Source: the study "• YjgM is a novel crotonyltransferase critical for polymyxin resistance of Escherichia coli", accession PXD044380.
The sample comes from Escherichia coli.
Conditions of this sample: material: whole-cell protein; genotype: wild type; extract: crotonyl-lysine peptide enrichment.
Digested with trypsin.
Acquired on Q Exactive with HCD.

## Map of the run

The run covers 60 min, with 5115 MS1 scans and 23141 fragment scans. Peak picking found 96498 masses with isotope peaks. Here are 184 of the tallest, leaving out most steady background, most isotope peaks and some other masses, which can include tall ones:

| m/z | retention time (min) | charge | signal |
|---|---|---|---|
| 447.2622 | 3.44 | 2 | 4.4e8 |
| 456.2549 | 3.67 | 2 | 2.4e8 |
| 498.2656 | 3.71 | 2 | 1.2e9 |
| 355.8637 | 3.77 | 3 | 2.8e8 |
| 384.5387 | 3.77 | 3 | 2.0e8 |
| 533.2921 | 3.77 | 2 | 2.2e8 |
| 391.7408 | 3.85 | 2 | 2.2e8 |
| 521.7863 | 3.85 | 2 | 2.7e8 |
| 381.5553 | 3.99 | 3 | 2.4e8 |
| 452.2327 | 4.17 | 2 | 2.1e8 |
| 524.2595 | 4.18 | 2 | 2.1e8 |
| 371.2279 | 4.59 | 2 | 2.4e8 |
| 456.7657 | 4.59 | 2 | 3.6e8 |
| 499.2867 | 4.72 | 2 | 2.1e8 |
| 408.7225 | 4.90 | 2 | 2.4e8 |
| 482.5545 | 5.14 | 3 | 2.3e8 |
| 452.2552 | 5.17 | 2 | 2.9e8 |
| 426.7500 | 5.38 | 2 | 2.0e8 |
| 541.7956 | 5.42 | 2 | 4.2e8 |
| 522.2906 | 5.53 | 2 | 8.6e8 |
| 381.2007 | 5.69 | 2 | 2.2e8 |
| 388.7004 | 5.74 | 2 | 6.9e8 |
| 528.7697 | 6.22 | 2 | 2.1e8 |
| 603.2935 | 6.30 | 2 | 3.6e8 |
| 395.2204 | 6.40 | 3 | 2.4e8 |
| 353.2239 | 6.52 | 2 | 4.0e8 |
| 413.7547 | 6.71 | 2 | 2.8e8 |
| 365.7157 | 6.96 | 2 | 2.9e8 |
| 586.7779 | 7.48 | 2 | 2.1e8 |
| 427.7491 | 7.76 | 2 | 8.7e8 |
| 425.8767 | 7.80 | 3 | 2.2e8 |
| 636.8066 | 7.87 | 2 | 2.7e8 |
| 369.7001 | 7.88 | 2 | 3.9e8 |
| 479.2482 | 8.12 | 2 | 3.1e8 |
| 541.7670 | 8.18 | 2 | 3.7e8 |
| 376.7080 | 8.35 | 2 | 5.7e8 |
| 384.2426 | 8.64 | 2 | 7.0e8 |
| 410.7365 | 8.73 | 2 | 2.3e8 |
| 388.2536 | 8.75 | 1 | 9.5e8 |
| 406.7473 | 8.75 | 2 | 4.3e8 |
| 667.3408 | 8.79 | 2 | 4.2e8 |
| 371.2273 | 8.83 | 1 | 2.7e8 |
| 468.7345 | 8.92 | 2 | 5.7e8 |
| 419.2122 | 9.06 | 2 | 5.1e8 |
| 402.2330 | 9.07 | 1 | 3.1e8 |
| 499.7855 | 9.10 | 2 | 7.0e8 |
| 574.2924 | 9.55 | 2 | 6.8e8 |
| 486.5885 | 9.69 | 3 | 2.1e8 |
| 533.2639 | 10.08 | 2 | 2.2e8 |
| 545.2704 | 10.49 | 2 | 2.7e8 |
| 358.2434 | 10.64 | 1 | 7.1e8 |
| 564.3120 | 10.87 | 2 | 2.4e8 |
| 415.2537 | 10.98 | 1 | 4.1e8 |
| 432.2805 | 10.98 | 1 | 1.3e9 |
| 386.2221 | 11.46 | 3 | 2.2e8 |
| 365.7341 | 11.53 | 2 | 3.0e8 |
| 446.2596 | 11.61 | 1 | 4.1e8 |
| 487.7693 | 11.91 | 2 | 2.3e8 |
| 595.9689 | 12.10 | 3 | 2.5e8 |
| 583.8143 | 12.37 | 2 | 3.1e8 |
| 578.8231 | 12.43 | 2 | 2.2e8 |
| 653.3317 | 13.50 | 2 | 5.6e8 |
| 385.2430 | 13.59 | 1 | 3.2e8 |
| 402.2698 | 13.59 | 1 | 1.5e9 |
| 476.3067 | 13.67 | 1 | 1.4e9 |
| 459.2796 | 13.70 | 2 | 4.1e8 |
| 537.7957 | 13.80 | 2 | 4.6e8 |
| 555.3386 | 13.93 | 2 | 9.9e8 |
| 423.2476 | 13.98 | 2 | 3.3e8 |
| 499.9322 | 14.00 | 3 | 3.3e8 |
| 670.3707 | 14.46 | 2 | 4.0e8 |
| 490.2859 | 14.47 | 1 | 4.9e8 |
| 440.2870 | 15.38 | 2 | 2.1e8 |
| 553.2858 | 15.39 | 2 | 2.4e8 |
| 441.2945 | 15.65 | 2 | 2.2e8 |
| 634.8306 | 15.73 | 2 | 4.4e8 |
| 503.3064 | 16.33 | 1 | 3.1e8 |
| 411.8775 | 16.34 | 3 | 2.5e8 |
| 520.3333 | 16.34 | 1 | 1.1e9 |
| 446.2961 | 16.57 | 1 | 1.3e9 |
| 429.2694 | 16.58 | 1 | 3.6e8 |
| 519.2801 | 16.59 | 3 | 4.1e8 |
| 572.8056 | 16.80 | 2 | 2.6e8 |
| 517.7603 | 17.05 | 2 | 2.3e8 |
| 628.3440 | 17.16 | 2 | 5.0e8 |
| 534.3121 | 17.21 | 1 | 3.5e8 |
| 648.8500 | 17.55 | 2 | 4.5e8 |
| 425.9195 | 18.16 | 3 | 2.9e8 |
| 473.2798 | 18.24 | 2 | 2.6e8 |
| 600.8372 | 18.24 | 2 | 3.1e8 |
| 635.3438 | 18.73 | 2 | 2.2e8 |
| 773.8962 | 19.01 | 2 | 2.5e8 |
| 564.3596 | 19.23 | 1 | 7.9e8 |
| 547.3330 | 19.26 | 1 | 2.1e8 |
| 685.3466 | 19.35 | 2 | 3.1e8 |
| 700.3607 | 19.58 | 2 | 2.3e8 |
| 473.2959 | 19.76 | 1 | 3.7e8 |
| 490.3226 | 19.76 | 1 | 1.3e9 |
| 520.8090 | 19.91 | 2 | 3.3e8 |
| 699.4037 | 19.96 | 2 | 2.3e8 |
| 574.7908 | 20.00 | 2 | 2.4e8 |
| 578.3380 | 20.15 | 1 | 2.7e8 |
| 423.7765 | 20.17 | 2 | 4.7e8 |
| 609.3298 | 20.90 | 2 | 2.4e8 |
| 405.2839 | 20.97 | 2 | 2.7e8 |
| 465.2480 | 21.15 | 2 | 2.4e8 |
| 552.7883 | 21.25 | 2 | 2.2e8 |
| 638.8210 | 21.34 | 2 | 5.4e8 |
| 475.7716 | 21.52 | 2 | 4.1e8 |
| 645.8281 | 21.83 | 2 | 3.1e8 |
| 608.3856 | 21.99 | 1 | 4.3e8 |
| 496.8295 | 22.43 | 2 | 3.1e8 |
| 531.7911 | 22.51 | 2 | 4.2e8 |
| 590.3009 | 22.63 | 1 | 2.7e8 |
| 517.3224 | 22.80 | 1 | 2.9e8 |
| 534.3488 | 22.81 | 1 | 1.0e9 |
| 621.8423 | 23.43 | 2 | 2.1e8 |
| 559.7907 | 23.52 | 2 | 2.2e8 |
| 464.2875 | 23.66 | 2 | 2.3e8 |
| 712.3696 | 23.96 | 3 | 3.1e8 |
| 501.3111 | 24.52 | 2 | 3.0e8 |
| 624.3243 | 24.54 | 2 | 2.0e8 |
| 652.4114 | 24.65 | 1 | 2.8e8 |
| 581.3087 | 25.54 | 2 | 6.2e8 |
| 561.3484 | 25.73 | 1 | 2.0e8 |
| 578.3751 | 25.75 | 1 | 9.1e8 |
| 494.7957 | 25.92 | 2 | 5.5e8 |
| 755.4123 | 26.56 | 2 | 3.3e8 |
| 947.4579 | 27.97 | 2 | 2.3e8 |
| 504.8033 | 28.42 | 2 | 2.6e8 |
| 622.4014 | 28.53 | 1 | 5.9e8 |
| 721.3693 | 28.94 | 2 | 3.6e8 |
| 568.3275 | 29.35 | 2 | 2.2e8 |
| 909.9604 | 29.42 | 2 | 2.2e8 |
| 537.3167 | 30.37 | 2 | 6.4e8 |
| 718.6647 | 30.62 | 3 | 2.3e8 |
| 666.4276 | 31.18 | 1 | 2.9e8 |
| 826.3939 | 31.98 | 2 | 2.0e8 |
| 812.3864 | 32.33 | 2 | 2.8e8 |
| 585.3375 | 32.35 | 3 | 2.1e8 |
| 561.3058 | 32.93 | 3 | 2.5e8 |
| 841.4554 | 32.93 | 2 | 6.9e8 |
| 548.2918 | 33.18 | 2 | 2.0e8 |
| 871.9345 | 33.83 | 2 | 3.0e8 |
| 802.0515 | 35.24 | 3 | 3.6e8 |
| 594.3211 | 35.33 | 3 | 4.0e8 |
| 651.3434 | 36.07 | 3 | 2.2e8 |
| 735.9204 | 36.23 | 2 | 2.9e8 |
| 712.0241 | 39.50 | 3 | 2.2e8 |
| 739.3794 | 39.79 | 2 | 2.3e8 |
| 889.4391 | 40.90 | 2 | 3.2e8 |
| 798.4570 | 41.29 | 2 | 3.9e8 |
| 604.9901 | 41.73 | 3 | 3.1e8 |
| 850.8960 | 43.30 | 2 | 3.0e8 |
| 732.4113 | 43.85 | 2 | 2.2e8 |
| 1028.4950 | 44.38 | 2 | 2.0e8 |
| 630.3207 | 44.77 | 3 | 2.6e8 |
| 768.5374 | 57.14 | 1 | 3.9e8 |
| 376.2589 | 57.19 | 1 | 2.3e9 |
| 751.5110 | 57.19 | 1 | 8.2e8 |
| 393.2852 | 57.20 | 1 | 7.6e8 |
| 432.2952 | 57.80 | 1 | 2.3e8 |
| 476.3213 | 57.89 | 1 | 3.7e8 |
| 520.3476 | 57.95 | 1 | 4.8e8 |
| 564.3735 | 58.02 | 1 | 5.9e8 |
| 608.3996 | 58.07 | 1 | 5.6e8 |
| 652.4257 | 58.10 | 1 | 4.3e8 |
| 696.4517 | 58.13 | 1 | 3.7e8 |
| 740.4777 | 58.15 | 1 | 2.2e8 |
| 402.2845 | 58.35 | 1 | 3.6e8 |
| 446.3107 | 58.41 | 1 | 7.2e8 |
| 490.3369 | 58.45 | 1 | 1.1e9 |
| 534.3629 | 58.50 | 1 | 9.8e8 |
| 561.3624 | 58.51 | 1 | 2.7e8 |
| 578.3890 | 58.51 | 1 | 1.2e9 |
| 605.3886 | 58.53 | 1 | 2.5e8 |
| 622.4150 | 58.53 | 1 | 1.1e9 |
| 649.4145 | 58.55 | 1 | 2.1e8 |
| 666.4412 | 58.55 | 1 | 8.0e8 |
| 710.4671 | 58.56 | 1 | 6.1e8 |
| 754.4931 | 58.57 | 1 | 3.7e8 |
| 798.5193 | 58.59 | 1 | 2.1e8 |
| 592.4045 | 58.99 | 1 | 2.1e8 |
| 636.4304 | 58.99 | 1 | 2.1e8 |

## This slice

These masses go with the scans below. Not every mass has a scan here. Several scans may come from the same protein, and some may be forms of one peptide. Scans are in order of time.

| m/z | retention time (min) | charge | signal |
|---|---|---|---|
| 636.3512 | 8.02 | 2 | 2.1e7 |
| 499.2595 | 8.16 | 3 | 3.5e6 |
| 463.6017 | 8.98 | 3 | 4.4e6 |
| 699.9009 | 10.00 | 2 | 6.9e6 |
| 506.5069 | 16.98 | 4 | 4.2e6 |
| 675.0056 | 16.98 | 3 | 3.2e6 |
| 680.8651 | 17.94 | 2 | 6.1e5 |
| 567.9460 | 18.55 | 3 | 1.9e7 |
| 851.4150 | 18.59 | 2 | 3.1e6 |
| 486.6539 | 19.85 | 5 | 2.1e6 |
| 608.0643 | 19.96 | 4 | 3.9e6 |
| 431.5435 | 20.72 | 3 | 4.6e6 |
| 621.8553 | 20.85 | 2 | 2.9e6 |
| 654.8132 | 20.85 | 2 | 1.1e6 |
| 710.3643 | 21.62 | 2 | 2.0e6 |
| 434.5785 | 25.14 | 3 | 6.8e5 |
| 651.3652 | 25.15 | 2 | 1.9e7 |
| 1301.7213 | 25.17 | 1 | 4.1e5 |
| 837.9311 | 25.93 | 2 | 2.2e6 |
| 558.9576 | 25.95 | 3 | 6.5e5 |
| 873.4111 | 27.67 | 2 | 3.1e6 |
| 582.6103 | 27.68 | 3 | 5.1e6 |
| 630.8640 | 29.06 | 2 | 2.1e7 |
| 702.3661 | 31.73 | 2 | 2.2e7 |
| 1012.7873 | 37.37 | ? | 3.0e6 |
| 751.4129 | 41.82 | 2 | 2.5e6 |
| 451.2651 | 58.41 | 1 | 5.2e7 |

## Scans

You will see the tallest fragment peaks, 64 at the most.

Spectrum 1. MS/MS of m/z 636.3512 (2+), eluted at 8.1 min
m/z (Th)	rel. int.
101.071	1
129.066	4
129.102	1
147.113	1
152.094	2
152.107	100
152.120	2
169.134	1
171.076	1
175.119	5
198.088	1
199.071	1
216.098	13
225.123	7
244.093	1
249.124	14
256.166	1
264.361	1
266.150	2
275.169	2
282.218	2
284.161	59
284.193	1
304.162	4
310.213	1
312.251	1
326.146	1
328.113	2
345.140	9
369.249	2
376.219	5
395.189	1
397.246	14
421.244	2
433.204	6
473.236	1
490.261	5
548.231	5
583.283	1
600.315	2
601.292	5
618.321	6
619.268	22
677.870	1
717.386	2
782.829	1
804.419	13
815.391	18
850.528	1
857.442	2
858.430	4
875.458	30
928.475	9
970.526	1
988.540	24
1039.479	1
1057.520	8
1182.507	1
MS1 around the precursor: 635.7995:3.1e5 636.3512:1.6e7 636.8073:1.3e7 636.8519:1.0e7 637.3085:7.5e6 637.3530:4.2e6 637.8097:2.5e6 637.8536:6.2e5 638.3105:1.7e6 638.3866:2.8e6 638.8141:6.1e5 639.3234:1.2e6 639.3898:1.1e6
Peaks accounted for: 147.113 -> y1, 275.169 -> y2, 376.219 -> y3, 490.261 -> y4, 618.321 -> y5, 717.386 -> y6, 804.419 -> y7, 875.458 -> y8, 988.540 -> y9, 284.161 -> b2, 397.246 -> b3, 129.102 -> y1-18, 473.236 -> y4-17, 600.315 -> y5-18, 601.292 -> y5-17, 857.442 -> y8-18, 858.430 -> y8-17, 970.526 -> y9-18, 266.150 -> b2-18, 256.166 -> a2, 369.249 -> a3, 198.088 -> internal-NT-18, 216.098 -> internal-NT, 282.218 -> internal-K[Crotonyl]I-28, 310.213 -> internal-K[Crotonyl]I, 101.071 -> imm Q
Best match: SK[Crotonyl]IASVQNTQK
P(correct): 99%

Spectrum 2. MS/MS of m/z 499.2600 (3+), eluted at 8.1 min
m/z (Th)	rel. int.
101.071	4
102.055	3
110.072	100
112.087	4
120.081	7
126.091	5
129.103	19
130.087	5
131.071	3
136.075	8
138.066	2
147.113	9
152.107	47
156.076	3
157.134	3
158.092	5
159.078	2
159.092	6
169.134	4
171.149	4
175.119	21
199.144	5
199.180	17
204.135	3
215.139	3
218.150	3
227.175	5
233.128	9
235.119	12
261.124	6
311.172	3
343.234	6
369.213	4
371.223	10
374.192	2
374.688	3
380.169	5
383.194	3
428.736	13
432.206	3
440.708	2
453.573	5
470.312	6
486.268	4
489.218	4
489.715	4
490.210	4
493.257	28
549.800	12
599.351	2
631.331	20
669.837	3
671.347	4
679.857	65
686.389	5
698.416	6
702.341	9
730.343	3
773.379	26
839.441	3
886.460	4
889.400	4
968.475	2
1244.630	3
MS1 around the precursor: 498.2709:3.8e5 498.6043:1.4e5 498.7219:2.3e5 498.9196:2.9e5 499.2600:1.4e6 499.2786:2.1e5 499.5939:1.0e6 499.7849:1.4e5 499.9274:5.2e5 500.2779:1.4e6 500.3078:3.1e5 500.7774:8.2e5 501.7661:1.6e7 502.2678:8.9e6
Peaks accounted for: 175.119 -> y1, 470.312 -> y3, 371.223 -> y5(2+), 428.736 -> y6(2+), 493.257 -> y7(2+), 549.800 -> y8(2+), 631.331 -> y9(2+), 679.857 -> y10(2+), 453.573 -> y10(3+), 235.119 -> b2, 158.092 -> y1-17, 839.441 -> y6-17, 968.475 -> y7-17, 1244.630 -> y9-17, 671.347 -> y10-17(2+), 380.169 -> b3-18, 233.128 -> internal-PY-28, 261.124 -> internal-PY, 102.055 -> imm E, 110.072 -> imm H, 112.087 -> imm R-17, 136.075 -> imm Y
Best match: HPYLEDRDVK[Crotonyl]R
P(correct): 99%

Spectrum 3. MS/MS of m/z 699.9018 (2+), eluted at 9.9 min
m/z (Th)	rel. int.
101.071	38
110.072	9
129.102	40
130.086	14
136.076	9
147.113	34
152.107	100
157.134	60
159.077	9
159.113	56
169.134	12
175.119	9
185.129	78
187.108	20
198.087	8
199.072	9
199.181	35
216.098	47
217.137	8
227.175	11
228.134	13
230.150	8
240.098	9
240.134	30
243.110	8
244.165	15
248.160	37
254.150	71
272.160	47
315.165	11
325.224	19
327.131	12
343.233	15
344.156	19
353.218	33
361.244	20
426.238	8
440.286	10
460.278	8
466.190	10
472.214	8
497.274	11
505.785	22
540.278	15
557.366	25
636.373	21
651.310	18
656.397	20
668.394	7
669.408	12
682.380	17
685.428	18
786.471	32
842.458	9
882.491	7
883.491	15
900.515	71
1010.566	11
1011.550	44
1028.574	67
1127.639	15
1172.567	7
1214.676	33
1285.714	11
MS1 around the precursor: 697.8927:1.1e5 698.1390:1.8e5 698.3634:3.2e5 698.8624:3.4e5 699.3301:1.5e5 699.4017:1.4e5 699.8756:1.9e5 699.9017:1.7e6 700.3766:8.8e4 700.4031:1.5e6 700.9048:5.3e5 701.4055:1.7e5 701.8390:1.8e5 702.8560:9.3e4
Peaks accounted for: 147.113 -> y1, 248.160 -> y2, 361.244 -> y3, 557.366 -> y4, 685.428 -> y5, 786.471 -> y6, 900.515 -> y7, 1028.574 -> y8, 1127.639 -> y9, 1214.676 -> y10, 1285.714 -> y11, 185.129 -> b2, 272.160 -> b3, 129.102 -> y1-18, 130.086 -> y1-17, 230.150 -> y2-18, 343.233 -> y3-18, 668.394 -> y5-17, 883.491 -> y7-17, 1010.566 -> y8-18, 1011.550 -> y8-17, 505.785 -> y8-18(2+), 254.150 -> b3-18, 353.218 -> b4-18, 157.134 -> a2, 244.165 -> a3, 159.077 -> internal-AS, 159.113 -> internal-SV-28, 187.108 -> internal-SV, 198.087 -> internal-NT-18, 216.098 -> internal-NT, 228.134 -> internal-VQ, 243.110 -> internal-QN, 315.165 -> internal-SVQ, 344.156 -> internal-QNT, 426.238 -> internal-TQK[Crotonyl], 472.214 -> internal-QNTQ, 540.278 -> internal-NTQK[Crotonyl], 101.071 -> imm Q
Best match: IASVQNTQK[Crotonyl]ITK
P(correct): 99%

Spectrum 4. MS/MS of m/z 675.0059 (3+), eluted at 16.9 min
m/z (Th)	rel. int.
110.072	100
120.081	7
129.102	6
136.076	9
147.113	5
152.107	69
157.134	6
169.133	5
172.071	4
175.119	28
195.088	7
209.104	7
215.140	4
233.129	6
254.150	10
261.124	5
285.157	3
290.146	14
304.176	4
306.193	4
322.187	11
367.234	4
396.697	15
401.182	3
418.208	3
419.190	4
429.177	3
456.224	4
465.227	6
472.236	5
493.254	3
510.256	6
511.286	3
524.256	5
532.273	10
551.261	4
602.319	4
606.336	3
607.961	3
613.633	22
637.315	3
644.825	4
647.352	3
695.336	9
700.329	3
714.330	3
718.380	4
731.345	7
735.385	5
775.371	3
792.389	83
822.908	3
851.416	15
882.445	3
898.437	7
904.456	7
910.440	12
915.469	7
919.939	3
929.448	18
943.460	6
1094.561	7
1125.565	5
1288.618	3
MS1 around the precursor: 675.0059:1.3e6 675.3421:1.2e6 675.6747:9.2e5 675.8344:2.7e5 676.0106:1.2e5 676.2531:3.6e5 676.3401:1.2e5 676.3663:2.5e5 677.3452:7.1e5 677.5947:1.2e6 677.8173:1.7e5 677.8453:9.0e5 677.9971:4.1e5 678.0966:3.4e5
Peaks accounted for: 175.119 -> y1, 290.146 -> y2, 419.190 -> y3, 532.273 -> y4, 695.336 -> y5, 792.389 -> y6, 396.697 -> y6(2+), 929.448 -> y7, 465.227 -> y7(2+), 1125.565 -> y8, 1288.618 -> y9, 644.825 -> y9(2+), 822.908 -> y12(2+), 851.416 -> y13(2+), 919.939 -> y14(2+), 613.633 -> y14(3+), 637.315 -> y15(3+), 322.187 -> b3, 493.254 -> b5, 606.336 -> b6, 735.385 -> b7, 898.437 -> b8, 1094.561 -> b9, 401.182 -> y3-18, 775.371 -> y6-17, 456.224 -> y7-18(2+), 700.329 -> y10-18(2+), 304.176 -> b3-18, 157.134 -> a2, 172.071 -> internal-GN, 195.088 -> internal-HG, 209.104 -> internal-AH, 233.129 -> internal-PY-28, 261.124 -> internal-PY, 285.157 -> internal-GNL, 602.319 -> internal-LEYK[Crotonyl], 110.072 -> imm H, 136.076 -> imm Y
Best match: LAHGNLEYK[Crotonyl]HPYLEDR
P(correct): 90%

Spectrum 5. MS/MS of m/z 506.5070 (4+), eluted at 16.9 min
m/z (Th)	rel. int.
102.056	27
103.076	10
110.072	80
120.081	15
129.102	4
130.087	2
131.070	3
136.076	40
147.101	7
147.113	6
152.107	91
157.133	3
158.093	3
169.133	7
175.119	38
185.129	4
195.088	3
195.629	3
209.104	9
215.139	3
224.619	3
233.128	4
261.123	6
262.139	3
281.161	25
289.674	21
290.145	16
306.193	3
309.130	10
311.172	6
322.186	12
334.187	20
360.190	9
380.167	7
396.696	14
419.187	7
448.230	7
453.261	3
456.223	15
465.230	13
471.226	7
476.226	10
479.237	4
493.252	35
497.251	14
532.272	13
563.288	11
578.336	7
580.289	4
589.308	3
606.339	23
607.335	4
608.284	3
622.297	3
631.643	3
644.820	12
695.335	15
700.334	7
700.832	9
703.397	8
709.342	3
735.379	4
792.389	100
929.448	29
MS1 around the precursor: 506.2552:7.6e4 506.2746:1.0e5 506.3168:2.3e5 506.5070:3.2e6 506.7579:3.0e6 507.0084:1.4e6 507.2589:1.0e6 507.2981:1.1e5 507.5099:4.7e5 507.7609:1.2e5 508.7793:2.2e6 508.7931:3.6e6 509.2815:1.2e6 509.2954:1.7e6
Same neutral mass as scan 4, in a different charge state and at about the same time. The peaks in common include scan 4's y3, y4, y5, y6, y6(2+), y7, y7(2+) and y9(2+).
Peaks accounted for: 175.119 -> y1, 290.145 -> y2, 419.187 -> y3, 532.272 -> y4, 695.335 -> y5, 792.389 -> y6, 396.696 -> y6(2+), 929.448 -> y7, 465.230 -> y7(2+), 563.288 -> y8(2+), 644.820 -> y9(2+), 709.342 -> y10(2+), 185.129 -> b2, 322.186 -> b3, 493.252 -> b5, 606.339 -> b6, 735.379 -> b7, 158.093 -> y1-17, 456.223 -> y7-18(2+), 700.334 -> y10-18(2+), 700.832 -> y10-17(2+), 476.226 -> b5-17, 589.308 -> b6-17, 157.133 -> a2, 195.088 -> internal-HG, 209.104 -> internal-AH, 233.128 -> internal-PY-28, 261.123 -> internal-PY, 306.193 -> internal-K[Crotonyl]H-28, 309.130 -> internal-HGN, 334.187 -> internal-K[Crotonyl]H, 360.190 -> internal-YK[Crotonyl], 380.167 -> internal-AHGN, 497.251 -> internal-YK[Crotonyl]H, 102.056 -> imm E, 110.072 -> imm H, 136.076 -> imm Y
Best match: LAHGNLEYK[Crotonyl]HPYLEDR
P(correct): 90%

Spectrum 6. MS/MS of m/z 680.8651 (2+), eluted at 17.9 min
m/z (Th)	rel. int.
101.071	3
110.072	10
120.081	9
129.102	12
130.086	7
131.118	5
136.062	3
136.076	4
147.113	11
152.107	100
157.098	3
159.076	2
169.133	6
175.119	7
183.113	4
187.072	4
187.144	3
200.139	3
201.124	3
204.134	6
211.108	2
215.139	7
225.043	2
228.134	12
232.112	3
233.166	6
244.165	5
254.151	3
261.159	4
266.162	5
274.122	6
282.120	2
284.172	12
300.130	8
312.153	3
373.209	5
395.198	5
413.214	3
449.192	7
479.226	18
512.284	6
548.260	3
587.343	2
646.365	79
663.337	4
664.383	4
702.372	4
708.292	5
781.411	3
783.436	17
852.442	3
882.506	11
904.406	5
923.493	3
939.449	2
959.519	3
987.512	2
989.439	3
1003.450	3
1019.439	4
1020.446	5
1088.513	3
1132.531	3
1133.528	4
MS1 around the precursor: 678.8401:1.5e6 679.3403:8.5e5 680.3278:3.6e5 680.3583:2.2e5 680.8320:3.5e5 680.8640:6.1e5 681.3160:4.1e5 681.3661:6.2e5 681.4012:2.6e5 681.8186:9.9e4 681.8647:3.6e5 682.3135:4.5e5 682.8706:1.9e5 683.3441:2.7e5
Peaks accounted for: none made
Best match: not identified

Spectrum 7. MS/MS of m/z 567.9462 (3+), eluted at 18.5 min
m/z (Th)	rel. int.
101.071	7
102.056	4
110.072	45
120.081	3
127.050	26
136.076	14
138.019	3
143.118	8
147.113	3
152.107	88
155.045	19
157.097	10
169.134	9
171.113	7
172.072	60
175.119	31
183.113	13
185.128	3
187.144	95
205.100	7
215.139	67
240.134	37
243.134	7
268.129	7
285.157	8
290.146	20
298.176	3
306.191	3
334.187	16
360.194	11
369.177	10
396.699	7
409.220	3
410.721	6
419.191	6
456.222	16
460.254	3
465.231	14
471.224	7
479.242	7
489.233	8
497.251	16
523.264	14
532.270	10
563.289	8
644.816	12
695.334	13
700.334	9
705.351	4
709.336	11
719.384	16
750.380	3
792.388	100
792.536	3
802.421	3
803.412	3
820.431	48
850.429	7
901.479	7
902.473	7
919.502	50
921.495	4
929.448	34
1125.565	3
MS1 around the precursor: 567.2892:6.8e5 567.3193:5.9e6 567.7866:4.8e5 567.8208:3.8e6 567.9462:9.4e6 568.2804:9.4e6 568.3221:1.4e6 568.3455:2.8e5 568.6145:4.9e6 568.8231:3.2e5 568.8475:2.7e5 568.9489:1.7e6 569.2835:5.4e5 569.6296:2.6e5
Relative to scan 4, the neutral mass is about 321.18 Da lighter. Shared peaks include that scan's y4, y5, y6, y6(2+), y7, y7(2+), y8 and y9(2+). Shifted by that mass: scan 4's b5 to 172.072 (b2 here), b6 to 285.157 (b3 here).
Peaks accounted for: 175.119 -> y1, 290.146 -> y2, 419.191 -> y3, 532.270 -> y4, 695.334 -> y5, 792.388 -> y6, 396.699 -> y6(2+), 929.448 -> y7, 465.231 -> y7(2+), 1125.565 -> y8, 563.289 -> y8(2+), 644.816 -> y9(2+), 709.336 -> y10(2+), 172.072 -> b2, 285.157 -> b3, 456.222 -> y7-18(2+), 700.334 -> y10-18(2+), 155.045 -> b2-17, 268.129 -> b3-17, 215.139 -> internal-LE-28, 243.134 -> internal-LE, 306.191 -> internal-K[Crotonyl]H-28, 334.187 -> internal-K[Crotonyl]H, 360.194 -> internal-YK[Crotonyl], 471.224 -> internal-EYK[Crotonyl]-18, 489.233 -> internal-EYK[Crotonyl], 497.251 -> internal-YK[Crotonyl]H, 102.056 -> imm E, 110.072 -> imm H, 136.076 -> imm Y
Best match: GNLEYK[Crotonyl]HPYLEDR
P(correct): 90%

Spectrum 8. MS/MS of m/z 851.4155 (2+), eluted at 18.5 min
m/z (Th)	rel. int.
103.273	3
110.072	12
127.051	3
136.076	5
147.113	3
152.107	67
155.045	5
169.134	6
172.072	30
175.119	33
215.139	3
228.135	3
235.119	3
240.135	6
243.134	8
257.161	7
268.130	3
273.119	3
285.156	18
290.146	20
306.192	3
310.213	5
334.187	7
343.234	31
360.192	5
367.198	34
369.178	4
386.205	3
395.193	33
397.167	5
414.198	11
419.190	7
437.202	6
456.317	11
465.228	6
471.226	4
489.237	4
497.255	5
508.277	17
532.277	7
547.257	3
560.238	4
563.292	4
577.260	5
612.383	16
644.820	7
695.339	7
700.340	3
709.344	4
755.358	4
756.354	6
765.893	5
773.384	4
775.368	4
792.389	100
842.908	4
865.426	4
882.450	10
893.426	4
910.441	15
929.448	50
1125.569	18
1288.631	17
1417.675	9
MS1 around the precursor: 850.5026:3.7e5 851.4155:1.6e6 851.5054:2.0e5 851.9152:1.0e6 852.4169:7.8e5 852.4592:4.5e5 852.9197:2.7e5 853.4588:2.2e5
The same neutral mass as scan 7, in a different charge state and at about the same time. The peaks in common include that scan's y5, y6, y7, y7(2+), y8, y8(2+), y9(2+) and y10(2+).
Peaks accounted for: 175.119 -> y1, 290.146 -> y2, 419.190 -> y3, 532.277 -> y4, 695.339 -> y5, 792.389 -> y6, 929.448 -> y7, 465.228 -> y7(2+), 1125.569 -> y8, 563.292 -> y8(2+), 1288.631 -> y9, 644.820 -> y9(2+), 1417.675 -> y10, 709.344 -> y10(2+), 172.072 -> b2, 285.156 -> b3, 414.198 -> b4, 577.260 -> b5, 773.384 -> b6, 910.441 -> b7, 273.119 -> y2-17, 775.368 -> y6-17, 700.340 -> y10-18(2+), 155.045 -> b2-17, 268.130 -> b3-17, 560.238 -> b5-17, 756.354 -> b6-17, 257.161 -> a3, 386.205 -> a4, 882.450 -> a7, 842.908 -> p-17(2+), 215.139 -> internal-LE-28, 228.135 -> internal-NL, 235.119 -> internal-HP, 243.134 -> internal-LE, 306.192 -> internal-K[Crotonyl]H-28, 334.187 -> internal-K[Crotonyl]H, 360.192 -> internal-YK[Crotonyl], 471.226 -> internal-EYK[Crotonyl]-18, 489.237 -> internal-EYK[Crotonyl], 497.255 -> internal-YK[Crotonyl]H, 110.072 -> imm H, 136.076 -> imm Y
Best match: GNLEYK[Crotonyl]HPYLEDR
P(correct): 90%

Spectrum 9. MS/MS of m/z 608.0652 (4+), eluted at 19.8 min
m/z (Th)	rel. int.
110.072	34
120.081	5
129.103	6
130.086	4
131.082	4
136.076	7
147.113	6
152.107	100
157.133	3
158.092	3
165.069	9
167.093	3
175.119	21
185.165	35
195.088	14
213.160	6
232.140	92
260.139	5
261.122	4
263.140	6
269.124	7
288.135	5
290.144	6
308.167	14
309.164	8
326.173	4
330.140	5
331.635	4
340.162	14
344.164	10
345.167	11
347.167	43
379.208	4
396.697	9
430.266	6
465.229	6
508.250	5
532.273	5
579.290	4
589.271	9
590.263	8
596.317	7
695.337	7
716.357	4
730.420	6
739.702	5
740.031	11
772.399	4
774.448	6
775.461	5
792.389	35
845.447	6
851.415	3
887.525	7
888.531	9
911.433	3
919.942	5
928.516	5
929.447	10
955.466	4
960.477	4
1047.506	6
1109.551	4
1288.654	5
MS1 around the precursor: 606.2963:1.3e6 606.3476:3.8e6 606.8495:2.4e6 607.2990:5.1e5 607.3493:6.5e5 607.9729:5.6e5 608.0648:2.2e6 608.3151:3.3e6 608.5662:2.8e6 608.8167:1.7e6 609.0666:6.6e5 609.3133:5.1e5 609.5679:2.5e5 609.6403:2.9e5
Compared with scan 5, this peptide measures about 406.23 Da heavier. Shared peaks include scan 5's y1, y2, y4, y5, y6, y6(2+), y7 and y7(2+).
Peaks accounted for: 175.119 -> y1, 290.144 -> y2, 532.273 -> y4, 695.337 -> y5, 792.389 -> y6, 396.697 -> y6(2+), 929.447 -> y7, 465.229 -> y7(2+), 851.415 -> y13(2+), 919.942 -> y14(2+), 955.466 -> y15(2+), 739.702 -> y18(3+), 213.160 -> b2, 158.092 -> y1-17, 911.433 -> y7-18, 185.165 -> a2, 379.208 -> internal-GHLA, 110.072 -> imm H, 136.076 -> imm Y, 740.031 -> y18(3+) iso1
Best match: VIGHLAHGNLEYK[Crotonyl]HPYLEDR
P(correct): 99%

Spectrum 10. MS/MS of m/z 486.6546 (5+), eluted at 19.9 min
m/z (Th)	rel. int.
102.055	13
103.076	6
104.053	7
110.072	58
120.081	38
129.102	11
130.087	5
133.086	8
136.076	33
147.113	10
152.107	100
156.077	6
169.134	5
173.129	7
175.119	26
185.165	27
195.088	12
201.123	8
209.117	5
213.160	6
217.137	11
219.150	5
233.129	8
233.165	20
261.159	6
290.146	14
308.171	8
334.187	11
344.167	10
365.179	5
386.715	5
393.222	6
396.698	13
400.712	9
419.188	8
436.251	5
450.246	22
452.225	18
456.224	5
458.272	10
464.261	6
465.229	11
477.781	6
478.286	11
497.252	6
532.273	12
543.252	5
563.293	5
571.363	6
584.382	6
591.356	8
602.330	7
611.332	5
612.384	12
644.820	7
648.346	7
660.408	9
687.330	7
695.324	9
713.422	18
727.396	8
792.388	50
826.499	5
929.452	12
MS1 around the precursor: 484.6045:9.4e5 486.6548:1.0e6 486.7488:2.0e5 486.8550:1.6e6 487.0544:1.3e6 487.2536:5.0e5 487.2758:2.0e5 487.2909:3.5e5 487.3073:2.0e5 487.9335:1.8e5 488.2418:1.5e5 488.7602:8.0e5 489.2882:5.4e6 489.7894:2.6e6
Same neutral mass as scan 9, at another charge and at about the same time. Recurring here: that scan's b2, y1, y2, y4, y6, y6(2+), y7 and y7(2+).
Peaks accounted for: 175.119 -> y1, 290.146 -> y2, 419.188 -> y3, 532.273 -> y4, 792.388 -> y6, 396.698 -> y6(2+), 929.452 -> y7, 465.229 -> y7(2+), 563.293 -> y8(2+), 644.820 -> y9(2+), 213.160 -> b2, 591.356 -> b6, 393.222 -> b8(2+), 450.246 -> b9(2+), 456.224 -> y7-18(2+), 185.165 -> a2, 195.088 -> internal-GH, 308.171 -> internal-IGH, 334.187 -> internal-K[Crotonyl]H, 497.252 -> internal-YK[Crotonyl]H, 102.055 -> imm E, 110.072 -> imm H, 136.076 -> imm Y
Best match: VIGHLAHGNLEYK[Crotonyl]HPYLEDR
P(correct): 99%

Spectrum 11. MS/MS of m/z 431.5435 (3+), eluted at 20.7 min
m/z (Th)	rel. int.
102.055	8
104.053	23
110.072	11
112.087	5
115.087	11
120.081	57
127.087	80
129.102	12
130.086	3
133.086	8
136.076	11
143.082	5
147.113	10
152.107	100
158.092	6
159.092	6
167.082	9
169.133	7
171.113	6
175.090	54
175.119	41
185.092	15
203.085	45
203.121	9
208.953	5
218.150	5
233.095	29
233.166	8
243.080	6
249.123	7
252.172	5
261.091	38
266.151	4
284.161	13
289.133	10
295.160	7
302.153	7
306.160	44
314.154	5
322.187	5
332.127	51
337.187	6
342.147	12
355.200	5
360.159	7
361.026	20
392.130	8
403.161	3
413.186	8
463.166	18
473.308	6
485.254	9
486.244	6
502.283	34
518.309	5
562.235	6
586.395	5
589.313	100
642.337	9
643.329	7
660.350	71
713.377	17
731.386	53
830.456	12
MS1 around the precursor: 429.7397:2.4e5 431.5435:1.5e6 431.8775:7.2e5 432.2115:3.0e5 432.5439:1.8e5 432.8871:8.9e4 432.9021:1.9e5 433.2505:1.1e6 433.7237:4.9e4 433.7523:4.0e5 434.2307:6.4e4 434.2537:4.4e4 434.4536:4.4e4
Peaks accounted for: 175.119 -> y1, 306.160 -> y2, 502.283 -> y3, 589.313 -> y4, 295.160 -> y4(2+), 660.350 -> y5, 731.386 -> y6, 830.456 -> y7, 203.085 -> b2, 332.127 -> b3, 463.166 -> b4, 562.235 -> b5, 158.092 -> y1-17, 289.133 -> y2-17, 485.254 -> y3-17, 642.337 -> y5-18, 643.329 -> y5-17, 713.377 -> y6-18, 175.090 -> a2, 115.087 -> internal-AA-28, 143.082 -> internal-AA, 171.113 -> internal-VA, 233.095 -> internal-ME-28, 243.080 -> internal-ME-18, 261.091 -> internal-ME, 266.151 -> internal-SK[Crotonyl]-18, 284.161 -> internal-SK[Crotonyl], 302.153 -> internal-MVA, 337.187 -> internal-ASK[Crotonyl]-18, 342.147 -> internal-EMV-18, 355.200 -> internal-ASK[Crotonyl], 360.159 -> internal-EMV, 392.130 -> internal-MEM, 102.055 -> imm E, 104.053 -> imm M, 112.087 -> imm R-17
Best match: AMEMVAASK[Crotonyl]MR
P(correct): 99%

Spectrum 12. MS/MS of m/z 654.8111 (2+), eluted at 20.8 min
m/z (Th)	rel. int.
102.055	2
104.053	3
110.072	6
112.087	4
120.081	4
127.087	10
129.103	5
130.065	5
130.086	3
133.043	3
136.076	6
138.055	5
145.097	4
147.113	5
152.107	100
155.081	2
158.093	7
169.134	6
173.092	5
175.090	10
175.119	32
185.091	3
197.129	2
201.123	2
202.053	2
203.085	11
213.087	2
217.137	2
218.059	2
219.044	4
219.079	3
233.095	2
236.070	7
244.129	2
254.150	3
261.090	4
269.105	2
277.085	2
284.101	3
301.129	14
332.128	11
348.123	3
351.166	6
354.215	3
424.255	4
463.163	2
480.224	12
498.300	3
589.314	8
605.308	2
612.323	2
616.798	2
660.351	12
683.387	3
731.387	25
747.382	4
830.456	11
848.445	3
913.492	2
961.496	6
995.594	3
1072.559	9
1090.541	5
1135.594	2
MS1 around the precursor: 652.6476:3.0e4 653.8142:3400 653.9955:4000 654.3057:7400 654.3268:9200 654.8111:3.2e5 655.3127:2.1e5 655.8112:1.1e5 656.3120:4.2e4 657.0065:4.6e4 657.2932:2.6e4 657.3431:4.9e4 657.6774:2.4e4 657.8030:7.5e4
Relative to scan 11, this peptide measures about 16.00 Da heavier. The peaks in common include that scan's y1, y4, y5, y6 and y7. Shifted by that mass: scan 11's b2 to 219.079, b3 to 348.123.
Peaks accounted for: 175.119 -> y1, 589.314 -> y4, 660.351 -> y5, 731.387 -> y6, 830.456 -> y7, 961.496 -> y8, 1090.541 -> y9, 219.079 -> b2, 348.123 -> b3, 158.093 -> y1-17, 155.081 -> b2-64, 102.055 -> imm E, 104.053 -> imm M, 112.087 -> imm R-17
Best match: AM[Oxidation]EMVAASK[Crotonyl]MR
P(correct): 99%

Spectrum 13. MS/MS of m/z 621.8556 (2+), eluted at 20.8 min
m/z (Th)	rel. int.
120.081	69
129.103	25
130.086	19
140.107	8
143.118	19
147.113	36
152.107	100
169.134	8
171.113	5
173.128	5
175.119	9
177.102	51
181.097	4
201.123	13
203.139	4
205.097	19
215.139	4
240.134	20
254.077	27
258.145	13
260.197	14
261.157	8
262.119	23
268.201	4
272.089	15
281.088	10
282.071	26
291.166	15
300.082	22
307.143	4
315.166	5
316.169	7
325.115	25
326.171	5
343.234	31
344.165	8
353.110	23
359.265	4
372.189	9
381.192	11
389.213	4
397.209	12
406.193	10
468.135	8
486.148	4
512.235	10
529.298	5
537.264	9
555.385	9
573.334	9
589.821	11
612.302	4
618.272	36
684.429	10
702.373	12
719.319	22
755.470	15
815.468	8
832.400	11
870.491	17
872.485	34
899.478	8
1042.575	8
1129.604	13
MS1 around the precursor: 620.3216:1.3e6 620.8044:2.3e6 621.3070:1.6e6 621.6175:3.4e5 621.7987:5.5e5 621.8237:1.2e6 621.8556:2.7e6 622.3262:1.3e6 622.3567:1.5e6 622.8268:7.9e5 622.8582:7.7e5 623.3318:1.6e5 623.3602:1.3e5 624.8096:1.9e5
Peaks accounted for: none made
Best match: unassigned
A peptide near this m/z would explain some peaks: GFGFITPDDGSK (2+), giving 147.113 -> y1, 205.097 -> b2, 262.119 -> b3, 291.166 -> y3, 406.193 -> y4, 618.272 -> y6, 719.319 -> y7, 832.400 -> y8

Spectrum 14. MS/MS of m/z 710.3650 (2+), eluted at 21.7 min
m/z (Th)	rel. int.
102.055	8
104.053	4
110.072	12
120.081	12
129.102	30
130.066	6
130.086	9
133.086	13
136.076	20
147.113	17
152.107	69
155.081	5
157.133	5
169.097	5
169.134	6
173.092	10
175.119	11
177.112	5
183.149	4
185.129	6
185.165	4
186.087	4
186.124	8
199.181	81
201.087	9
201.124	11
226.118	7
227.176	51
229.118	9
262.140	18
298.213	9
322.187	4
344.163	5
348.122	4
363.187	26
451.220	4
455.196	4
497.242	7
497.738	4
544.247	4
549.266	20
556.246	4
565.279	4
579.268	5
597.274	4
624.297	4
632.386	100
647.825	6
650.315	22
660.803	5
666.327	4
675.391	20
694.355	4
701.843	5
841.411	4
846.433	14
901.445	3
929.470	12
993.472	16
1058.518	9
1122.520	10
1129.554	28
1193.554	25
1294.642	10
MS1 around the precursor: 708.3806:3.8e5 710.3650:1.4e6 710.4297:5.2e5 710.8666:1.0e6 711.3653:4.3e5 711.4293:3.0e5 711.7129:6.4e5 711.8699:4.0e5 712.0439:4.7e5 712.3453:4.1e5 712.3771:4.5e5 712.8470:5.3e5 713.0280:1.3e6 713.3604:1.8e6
Peaks accounted for: 147.113 -> y1, 262.140 -> y2, 363.187 -> y3, 549.266 -> y4, 650.315 -> y5, 846.433 -> y6, 993.472 -> y7, 497.242 -> y7(2+), 1122.520 -> y8, 1193.554 -> y9, 597.274 -> y9(2+), 227.176 -> b2, 298.213 -> b3, 129.102 -> y1-18, 130.086 -> y1-17, 929.470 -> y7-64, 1058.518 -> y8-64, 1129.554 -> y9-64, 565.279 -> y9-64(2+), 199.181 -> a2, 701.843 -> p-17(2+), 348.122 -> internal-AEM[Oxidation], 544.247 -> internal-AEM[Oxidation]K[Crotonyl], 102.055 -> imm E, 104.053 -> imm M
Best match: LLAEM[Oxidation]K[Crotonyl]TWTDK
P(correct): 99%

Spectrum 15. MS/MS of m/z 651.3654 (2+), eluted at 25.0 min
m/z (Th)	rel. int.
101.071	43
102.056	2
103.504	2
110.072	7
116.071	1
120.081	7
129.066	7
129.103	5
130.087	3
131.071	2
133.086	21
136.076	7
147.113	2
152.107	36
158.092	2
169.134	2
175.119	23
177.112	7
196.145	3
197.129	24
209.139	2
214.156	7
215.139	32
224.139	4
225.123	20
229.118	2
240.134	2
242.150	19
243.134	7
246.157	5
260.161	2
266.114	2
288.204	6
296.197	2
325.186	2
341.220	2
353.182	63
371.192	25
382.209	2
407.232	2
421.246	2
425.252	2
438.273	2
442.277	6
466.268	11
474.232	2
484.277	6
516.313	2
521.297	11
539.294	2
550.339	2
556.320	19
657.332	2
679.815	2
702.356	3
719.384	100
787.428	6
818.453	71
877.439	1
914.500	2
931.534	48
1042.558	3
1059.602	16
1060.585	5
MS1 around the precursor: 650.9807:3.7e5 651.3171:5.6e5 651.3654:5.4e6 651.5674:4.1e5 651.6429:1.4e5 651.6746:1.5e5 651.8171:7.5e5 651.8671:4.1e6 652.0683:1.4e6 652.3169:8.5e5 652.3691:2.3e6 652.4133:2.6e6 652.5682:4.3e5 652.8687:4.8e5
Peaks accounted for: 175.119 -> y1, 246.157 -> y2, 442.277 -> y3, 556.320 -> y4, 719.384 -> y5, 818.453 -> y6, 931.534 -> y7, 466.268 -> y7(2+), 1059.602 -> y8, 243.134 -> b2, 371.192 -> b3, 484.277 -> b4, 158.092 -> y1-17, 425.252 -> y3-17, 539.294 -> y4-17, 702.356 -> y5-17, 225.123 -> b2-18, 353.182 -> b3-18, 102.056 -> a1, 215.139 -> a2, 214.156 -> internal-LQ-28, 242.150 -> internal-LQ, 341.220 -> internal-QLV, 382.209 -> internal-NK[Crotonyl]A, 474.232 -> internal-YNK[Crotonyl], 101.071 -> imm Q, 136.076 -> imm Y
Best match: ELQLVYNK[Crotonyl]AR
P(correct): 99%

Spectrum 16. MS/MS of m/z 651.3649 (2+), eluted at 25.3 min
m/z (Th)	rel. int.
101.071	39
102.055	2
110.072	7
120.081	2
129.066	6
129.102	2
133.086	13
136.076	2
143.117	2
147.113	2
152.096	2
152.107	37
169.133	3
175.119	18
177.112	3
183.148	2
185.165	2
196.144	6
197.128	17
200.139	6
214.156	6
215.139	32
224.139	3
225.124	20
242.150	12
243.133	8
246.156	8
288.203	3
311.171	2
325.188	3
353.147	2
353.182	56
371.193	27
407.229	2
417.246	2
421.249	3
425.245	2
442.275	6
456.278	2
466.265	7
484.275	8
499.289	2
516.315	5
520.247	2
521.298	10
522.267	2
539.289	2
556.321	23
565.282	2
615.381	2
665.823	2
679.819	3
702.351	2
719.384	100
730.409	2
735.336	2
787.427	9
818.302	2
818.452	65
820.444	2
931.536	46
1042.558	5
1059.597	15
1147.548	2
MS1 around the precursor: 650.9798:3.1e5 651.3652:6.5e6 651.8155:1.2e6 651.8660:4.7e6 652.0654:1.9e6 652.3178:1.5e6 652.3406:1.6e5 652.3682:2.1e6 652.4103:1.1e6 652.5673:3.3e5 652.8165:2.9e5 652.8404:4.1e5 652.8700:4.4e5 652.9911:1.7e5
Same precursor as scan 15 and at about the same time. Recurring here: that scan's y1, y2, y3, y4, y5, y6, y7 and y8.
Peaks accounted for: 175.119 -> y1, 246.156 -> y2, 442.275 -> y3, 556.321 -> y4, 719.384 -> y5, 818.452 -> y6, 931.536 -> y7, 1059.597 -> y8, 243.133 -> b2, 371.193 -> b3, 484.275 -> b4, 539.289 -> y4-17, 702.351 -> y5-17, 225.124 -> b2-18, 353.182 -> b3-18, 102.055 -> a1, 215.139 -> a2, 456.278 -> a4, 214.156 -> internal-LQ-28, 242.150 -> internal-LQ, 311.171 -> internal-NK[Crotonyl], 101.071 -> imm Q, 136.076 -> imm Y
Best match: ELQLVYNK[Crotonyl]AR
P(correct): 99%

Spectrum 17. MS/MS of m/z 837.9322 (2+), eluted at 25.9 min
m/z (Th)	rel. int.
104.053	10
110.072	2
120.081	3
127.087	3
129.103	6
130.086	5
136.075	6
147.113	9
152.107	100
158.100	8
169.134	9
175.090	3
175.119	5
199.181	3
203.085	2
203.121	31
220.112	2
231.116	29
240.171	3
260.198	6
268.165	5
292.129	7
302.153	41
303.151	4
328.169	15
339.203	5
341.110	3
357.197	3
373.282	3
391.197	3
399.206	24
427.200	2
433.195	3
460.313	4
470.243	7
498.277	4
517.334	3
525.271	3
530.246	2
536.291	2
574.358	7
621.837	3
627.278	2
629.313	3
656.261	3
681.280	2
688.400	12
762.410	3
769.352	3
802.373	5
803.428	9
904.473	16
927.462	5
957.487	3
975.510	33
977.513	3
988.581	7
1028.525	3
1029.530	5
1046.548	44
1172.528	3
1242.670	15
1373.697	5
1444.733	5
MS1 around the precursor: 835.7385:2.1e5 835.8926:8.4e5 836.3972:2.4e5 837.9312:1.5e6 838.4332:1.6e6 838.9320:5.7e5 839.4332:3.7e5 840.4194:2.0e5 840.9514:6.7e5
Peaks accounted for: 147.113 -> y1, 260.198 -> y2, 373.282 -> y3, 460.313 -> y4, 517.334 -> y5, 574.358 -> y6, 688.400 -> y7, 803.428 -> y8, 904.473 -> y9, 975.510 -> y10, 1046.548 -> y11, 1242.670 -> y12, 621.837 -> y12(2+), 1373.697 -> y13, 1444.733 -> y14, 231.116 -> b2, 302.153 -> b3, 433.195 -> b4, 629.313 -> b5, 129.103 -> y1-18, 130.086 -> y1-17, 1029.530 -> y11-17, 203.121 -> a2, 175.090 -> internal-AM-28, 203.085 -> internal-AM, 240.171 -> internal-K[Crotonyl]A-28, 268.165 -> internal-K[Crotonyl]A, 328.169 -> internal-MK[Crotonyl], 339.203 -> internal-K[Crotonyl]AA, 399.206 -> internal-AMK[Crotonyl], 470.243 -> internal-AMK[Crotonyl]A, 498.277 -> internal-VAMK[Crotonyl], 104.053 -> imm M
Best match: MVAMK[Crotonyl]AATDNGGSLIK
P(correct): 99%

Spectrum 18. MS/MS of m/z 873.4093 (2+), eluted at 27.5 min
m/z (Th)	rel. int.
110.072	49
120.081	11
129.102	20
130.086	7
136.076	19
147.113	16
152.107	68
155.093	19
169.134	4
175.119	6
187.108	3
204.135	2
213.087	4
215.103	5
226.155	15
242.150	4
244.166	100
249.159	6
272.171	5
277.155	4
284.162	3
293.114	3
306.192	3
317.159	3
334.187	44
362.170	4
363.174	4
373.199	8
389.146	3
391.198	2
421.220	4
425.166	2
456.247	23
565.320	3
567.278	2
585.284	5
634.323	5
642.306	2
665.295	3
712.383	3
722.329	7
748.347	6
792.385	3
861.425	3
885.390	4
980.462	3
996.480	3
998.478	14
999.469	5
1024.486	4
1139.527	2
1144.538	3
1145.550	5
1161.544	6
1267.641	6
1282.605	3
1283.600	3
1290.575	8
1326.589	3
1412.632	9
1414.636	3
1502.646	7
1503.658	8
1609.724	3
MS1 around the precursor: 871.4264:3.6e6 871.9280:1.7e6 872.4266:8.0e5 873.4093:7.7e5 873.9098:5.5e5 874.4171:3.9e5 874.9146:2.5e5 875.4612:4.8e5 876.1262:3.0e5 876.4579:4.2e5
Peaks accounted for: 147.113 -> y1, 244.166 -> y2, 456.247 -> y4, 585.284 -> y5, 748.347 -> y6, 861.425 -> y7, 1024.486 -> y8, 1139.527 -> y9, 1412.632 -> y11, 334.187 -> b2, 421.220 -> b3, 722.329 -> b5, 885.390 -> b6, 998.478 -> b7, 1161.544 -> b8, 1290.575 -> b9, 1502.646 -> b11, 129.102 -> y1-18, 130.086 -> y1-17, 226.155 -> y2-18, 567.278 -> y5-18, 317.159 -> b2-17, 980.462 -> b7-18, 306.192 -> a2, 213.087 -> internal-PD, 249.159 -> internal-YL-28, 277.155 -> internal-YL, 284.162 -> internal-K[Crotonyl]S, 293.114 -> internal-YE, 389.146 -> internal-SWD, 110.072 -> imm H, 136.076 -> imm Y, 1503.658 -> b11 iso1
Best match: HK[Crotonyl]SWDYLYEPDPK
P(correct): 99%

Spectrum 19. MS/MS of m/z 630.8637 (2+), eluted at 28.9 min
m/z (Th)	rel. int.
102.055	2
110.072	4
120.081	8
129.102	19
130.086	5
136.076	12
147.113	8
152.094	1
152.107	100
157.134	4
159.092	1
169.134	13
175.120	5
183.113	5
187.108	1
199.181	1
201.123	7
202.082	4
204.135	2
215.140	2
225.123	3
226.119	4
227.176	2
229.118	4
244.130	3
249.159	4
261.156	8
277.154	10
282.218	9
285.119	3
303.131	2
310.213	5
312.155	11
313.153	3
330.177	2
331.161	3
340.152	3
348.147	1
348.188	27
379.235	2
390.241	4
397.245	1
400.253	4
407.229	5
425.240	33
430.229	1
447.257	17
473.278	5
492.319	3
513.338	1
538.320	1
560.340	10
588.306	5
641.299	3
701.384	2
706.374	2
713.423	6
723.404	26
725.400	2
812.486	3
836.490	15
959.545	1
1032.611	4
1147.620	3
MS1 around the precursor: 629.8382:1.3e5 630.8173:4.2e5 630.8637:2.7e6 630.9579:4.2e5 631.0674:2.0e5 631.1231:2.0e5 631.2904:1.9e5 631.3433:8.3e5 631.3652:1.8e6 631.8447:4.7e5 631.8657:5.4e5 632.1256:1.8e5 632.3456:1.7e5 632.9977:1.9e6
Peaks accounted for: 147.113 -> y1, 261.156 -> y2, 348.188 -> y3, 447.257 -> y4, 560.340 -> y5, 723.404 -> y6, 836.490 -> y7, 1032.611 -> y8, 229.118 -> b2, 425.240 -> b3, 538.320 -> b4, 701.384 -> b5, 129.102 -> y1-18, 130.086 -> y1-17, 244.130 -> y2-17, 330.177 -> y3-18, 331.161 -> y3-17, 430.229 -> y4-17, 706.374 -> y6-17, 407.229 -> b3-18, 201.123 -> a2, 397.245 -> a3, 187.108 -> internal-VS, 202.082 -> internal-SN, 249.159 -> internal-LY-28, 277.154 -> internal-LY, 282.218 -> internal-K[Crotonyl]L-28, 310.213 -> internal-K[Crotonyl]L, 312.155 -> internal-DK[Crotonyl], 390.241 -> internal-LYI, 473.278 -> internal-K[Crotonyl]LY, 588.306 -> internal-DK[Crotonyl]LY, 136.076 -> imm Y
Best match: LDK[Crotonyl]LYIVSNK
P(correct): 99%

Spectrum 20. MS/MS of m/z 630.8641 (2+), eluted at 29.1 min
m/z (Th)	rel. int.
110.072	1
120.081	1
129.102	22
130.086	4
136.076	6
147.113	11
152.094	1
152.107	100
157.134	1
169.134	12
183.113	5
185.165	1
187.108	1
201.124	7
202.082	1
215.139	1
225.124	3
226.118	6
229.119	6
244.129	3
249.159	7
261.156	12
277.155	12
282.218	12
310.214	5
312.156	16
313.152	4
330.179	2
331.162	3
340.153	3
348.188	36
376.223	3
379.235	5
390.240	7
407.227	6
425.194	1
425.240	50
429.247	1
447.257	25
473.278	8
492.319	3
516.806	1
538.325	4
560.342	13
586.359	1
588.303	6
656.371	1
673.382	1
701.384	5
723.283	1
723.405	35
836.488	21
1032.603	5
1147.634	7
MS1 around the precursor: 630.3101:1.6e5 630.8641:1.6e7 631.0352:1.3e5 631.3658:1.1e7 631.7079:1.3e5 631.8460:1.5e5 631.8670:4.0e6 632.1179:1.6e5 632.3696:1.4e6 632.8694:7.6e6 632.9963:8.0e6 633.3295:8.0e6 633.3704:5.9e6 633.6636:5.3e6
The same precursor as scan 19 and at about the same time. Shared peaks include scan 19's y1, y2, y3, y4, y5, y6, y7 and y8.
Peaks accounted for: 147.113 -> y1, 261.156 -> y2, 348.188 -> y3, 447.257 -> y4, 560.342 -> y5, 723.405 -> y6, 836.488 -> y7, 1032.603 -> y8, 516.806 -> y8(2+), 1147.634 -> y9, 229.119 -> b2, 425.240 -> b3, 538.325 -> b4, 701.384 -> b5, 129.102 -> y1-18, 130.086 -> y1-17, 244.129 -> y2-17, 330.179 -> y3-18, 331.162 -> y3-17, 429.247 -> y4-18, 407.227 -> b3-18, 201.124 -> a2, 187.108 -> internal-VS, 202.082 -> internal-SN, 249.159 -> internal-LY-28, 277.155 -> internal-LY, 282.218 -> internal-K[Crotonyl]L-28, 310.214 -> internal-K[Crotonyl]L, 312.156 -> internal-DK[Crotonyl], 376.223 -> internal-YIV, 390.240 -> internal-LYI, 473.278 -> internal-K[Crotonyl]LY, 586.359 -> internal-K[Crotonyl]LYI, 588.303 -> internal-DK[Crotonyl]LY, 136.076 -> imm Y
Best match: LDK[Crotonyl]LYIVSNK
P(correct): 99%

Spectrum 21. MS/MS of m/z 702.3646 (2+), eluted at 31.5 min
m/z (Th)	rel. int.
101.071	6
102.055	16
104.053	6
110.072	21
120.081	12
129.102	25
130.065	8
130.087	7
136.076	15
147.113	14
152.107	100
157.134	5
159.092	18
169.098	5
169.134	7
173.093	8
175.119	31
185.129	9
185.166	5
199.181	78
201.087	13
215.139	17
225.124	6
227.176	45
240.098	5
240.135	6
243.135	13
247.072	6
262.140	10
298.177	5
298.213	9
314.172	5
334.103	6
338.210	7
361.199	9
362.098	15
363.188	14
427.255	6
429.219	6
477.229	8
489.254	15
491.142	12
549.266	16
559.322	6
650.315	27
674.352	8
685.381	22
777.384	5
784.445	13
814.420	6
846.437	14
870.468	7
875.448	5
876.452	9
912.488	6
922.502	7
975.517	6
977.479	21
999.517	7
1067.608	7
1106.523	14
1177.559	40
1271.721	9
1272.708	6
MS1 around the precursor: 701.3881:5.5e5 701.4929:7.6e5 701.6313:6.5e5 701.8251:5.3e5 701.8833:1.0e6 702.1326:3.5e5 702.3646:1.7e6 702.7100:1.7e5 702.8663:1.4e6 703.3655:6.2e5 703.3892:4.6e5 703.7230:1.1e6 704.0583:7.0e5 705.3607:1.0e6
Compared with scan 14, the neutral mass is about 16.00 Da lighter. Recurring here: scan 14's b2, b3, y1, y2, y3, y4, y5 and y6. Shifted by that mass: that scan's y7 to 977.479, y8 to 1106.523, y9 to 1177.559.
Peaks accounted for: 147.113 -> y1, 262.140 -> y2, 363.188 -> y3, 549.266 -> y4, 650.315 -> y5, 846.437 -> y6, 977.479 -> y7, 1106.523 -> y8, 1177.559 -> y9, 227.176 -> b2, 298.213 -> b3, 427.255 -> b4, 129.102 -> y1-18, 130.087 -> y1-17, 199.181 -> a2, 314.172 -> internal-LAE, 429.219 -> internal-MK[Crotonyl]T, 102.055 -> imm E, 104.053 -> imm M, 159.092 -> imm W
Best match: LLAEMK[Crotonyl]TWTDK
P(correct): 99%

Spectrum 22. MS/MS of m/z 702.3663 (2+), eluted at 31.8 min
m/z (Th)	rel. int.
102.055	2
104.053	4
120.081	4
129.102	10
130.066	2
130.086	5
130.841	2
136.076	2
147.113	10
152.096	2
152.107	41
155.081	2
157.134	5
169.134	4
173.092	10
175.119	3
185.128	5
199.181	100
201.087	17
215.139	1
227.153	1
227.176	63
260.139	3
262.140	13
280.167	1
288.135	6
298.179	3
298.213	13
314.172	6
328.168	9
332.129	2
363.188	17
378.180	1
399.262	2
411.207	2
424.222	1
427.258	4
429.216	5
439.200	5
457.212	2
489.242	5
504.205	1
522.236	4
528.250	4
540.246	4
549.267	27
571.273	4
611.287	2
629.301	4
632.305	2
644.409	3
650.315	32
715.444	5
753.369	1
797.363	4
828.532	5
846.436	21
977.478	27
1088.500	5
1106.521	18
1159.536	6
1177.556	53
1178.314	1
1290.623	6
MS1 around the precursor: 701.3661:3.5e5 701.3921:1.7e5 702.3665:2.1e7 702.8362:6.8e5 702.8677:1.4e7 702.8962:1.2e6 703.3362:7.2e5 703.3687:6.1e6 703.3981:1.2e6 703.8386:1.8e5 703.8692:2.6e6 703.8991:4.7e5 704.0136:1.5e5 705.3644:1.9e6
The same precursor as scan 21 and at about the same time. Recurring here: that scan's y2, y3, y4, y5, y6, y7, y8 and y9.
Peaks accounted for: 147.113 -> y1, 262.140 -> y2, 363.188 -> y3, 549.267 -> y4, 650.315 -> y5, 846.436 -> y6, 977.478 -> y7, 489.242 -> y7(2+), 1106.521 -> y8, 1177.556 -> y9, 227.176 -> b2, 298.213 -> b3, 427.258 -> b4, 129.102 -> y1-18, 130.086 -> y1-17, 632.305 -> y5-18, 1088.500 -> y8-18, 1159.536 -> y9-18, 199.181 -> a2, 399.262 -> a4, 157.134 -> internal-LA-28, 173.092 -> internal-AE-28, 185.128 -> internal-LA, 201.087 -> internal-AE, 260.139 -> internal-TW-28, 280.167 -> internal-K[Crotonyl]T-18, 288.135 -> internal-TW, 298.179 -> internal-K[Crotonyl]T, 314.172 -> internal-LAE, 328.168 -> internal-MK[Crotonyl], 332.129 -> internal-AEM, 411.207 -> internal-MK[Crotonyl]T-18, 429.216 -> internal-MK[Crotonyl]T, 439.200 -> internal-EMK[Crotonyl]-18, 457.212 -> internal-EMK[Crotonyl], 504.205 -> internal-TWTD, 528.250 -> internal-AEMK[Crotonyl], 102.055 -> imm E, 104.053 -> imm M
Best match: LLAEMK[Crotonyl]TWTDK
P(correct): 99%

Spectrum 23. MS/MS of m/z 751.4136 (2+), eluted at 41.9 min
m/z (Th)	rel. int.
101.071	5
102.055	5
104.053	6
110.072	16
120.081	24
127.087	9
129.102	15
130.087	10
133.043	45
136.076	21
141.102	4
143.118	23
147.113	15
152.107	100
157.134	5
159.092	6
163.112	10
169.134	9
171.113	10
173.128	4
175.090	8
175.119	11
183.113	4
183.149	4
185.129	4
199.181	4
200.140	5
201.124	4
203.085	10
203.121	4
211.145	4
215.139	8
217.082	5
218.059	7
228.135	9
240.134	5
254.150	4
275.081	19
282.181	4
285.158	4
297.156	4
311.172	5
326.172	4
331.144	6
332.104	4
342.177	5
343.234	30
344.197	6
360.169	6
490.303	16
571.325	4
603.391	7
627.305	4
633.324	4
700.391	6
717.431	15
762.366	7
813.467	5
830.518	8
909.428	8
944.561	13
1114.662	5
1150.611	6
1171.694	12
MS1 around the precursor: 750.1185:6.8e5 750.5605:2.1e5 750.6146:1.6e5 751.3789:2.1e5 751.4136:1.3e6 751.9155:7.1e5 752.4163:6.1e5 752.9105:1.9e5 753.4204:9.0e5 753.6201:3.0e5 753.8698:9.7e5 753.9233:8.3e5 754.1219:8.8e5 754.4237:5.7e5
Peaks accounted for: 147.113 -> y1, 343.234 -> y2, 490.303 -> y3, 603.391 -> y4, 717.431 -> y5, 830.518 -> y6, 944.561 -> y7, 1114.662 -> y9, 1171.694 -> y10, 171.113 -> b2, 331.144 -> b3, 129.102 -> y1-18, 130.087 -> y1-17, 143.118 -> a2, 228.135 -> internal-GGL, 275.081 -> internal-C[Carbamidomethyl]GG, 285.158 -> internal-GLN, 342.177 -> internal-NIN, 571.325 -> internal-NLFK[Crotonyl], 120.081 -> imm F, 133.043 -> imm C(cam)
Best match: GLC[Carbamidomethyl]GGLNINLFK[Crotonyl]K
P(correct): 99%

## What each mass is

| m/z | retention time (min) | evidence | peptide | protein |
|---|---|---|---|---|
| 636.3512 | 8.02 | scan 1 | SK[Crotonyl]IASVQNTQK | atpG |
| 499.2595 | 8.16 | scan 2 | HPYLEDRDVK[Crotonyl]R | atpG |
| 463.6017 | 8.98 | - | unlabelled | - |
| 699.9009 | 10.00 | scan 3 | IASVQNTQK[Crotonyl]ITK | atpG |
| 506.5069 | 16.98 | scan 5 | LAHGNLEYK[Crotonyl]HPYLEDR | atpG |
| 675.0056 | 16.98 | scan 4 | LAHGNLEYK[Crotonyl]HPYLEDR | atpG |
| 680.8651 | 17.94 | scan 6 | unlabelled | - |
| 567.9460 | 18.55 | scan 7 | GNLEYK[Crotonyl]HPYLEDR | atpG |
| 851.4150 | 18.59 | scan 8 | GNLEYK[Crotonyl]HPYLEDR | atpG |
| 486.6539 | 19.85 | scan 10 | VIGHLAHGNLEYK[Crotonyl]HPYLEDR | atpG |
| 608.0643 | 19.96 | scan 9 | VIGHLAHGNLEYK[Crotonyl]HPYLEDR | atpG |
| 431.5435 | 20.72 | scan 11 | AMEMVAASK[Crotonyl]MR | atpG |
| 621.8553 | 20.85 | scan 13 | unlabelled | - |
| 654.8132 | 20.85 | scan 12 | AM[Oxidation]EMVAASK[Crotonyl]MR | atpG |
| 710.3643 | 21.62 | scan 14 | LLAEM[Oxidation]K[Crotonyl]TWTDK | atpG |
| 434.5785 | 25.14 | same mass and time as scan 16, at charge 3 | ELQLVYNK[Crotonyl]AR | atpG |
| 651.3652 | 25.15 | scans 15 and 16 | ELQLVYNK[Crotonyl]AR | atpG |
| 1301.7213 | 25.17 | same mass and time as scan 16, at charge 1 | ELQLVYNK[Crotonyl]AR | atpG |
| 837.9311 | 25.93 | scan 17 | MVAMK[Crotonyl]AATDNGGSLIK | atpG |
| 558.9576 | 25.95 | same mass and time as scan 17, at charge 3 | MVAMK[Crotonyl]AATDNGGSLIK | atpG |
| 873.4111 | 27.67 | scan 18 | HK[Crotonyl]SWDYLYEPDPK | atpG |
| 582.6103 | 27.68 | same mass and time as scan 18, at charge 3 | HK[Crotonyl]SWDYLYEPDPK | atpG |
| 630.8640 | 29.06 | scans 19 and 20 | LDK[Crotonyl]LYIVSNK | atpG |
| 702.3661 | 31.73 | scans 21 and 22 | LLAEMK[Crotonyl]TWTDK | atpG |
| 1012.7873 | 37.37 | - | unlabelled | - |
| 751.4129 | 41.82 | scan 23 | GLC[Carbamidomethyl]GGLNINLFK[Crotonyl]K | atpG |
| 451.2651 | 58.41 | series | probably an ethoxylated polymer, one of a series with steps of C2H4O | - |

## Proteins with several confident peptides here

- Scans 1, 2, 3, 4, 5, 7, 8, 9, 10, 11, 12, 14, 15, 16, 17, 18, 19, 20, 21, 22 and 23: 13 peptides of ATP synthase gamma chain (atpG, P0ABA8). These scans cover residues 9-33, 52-75, 86-109, 165-174, 201-213 and 244-269 of its 287 residues.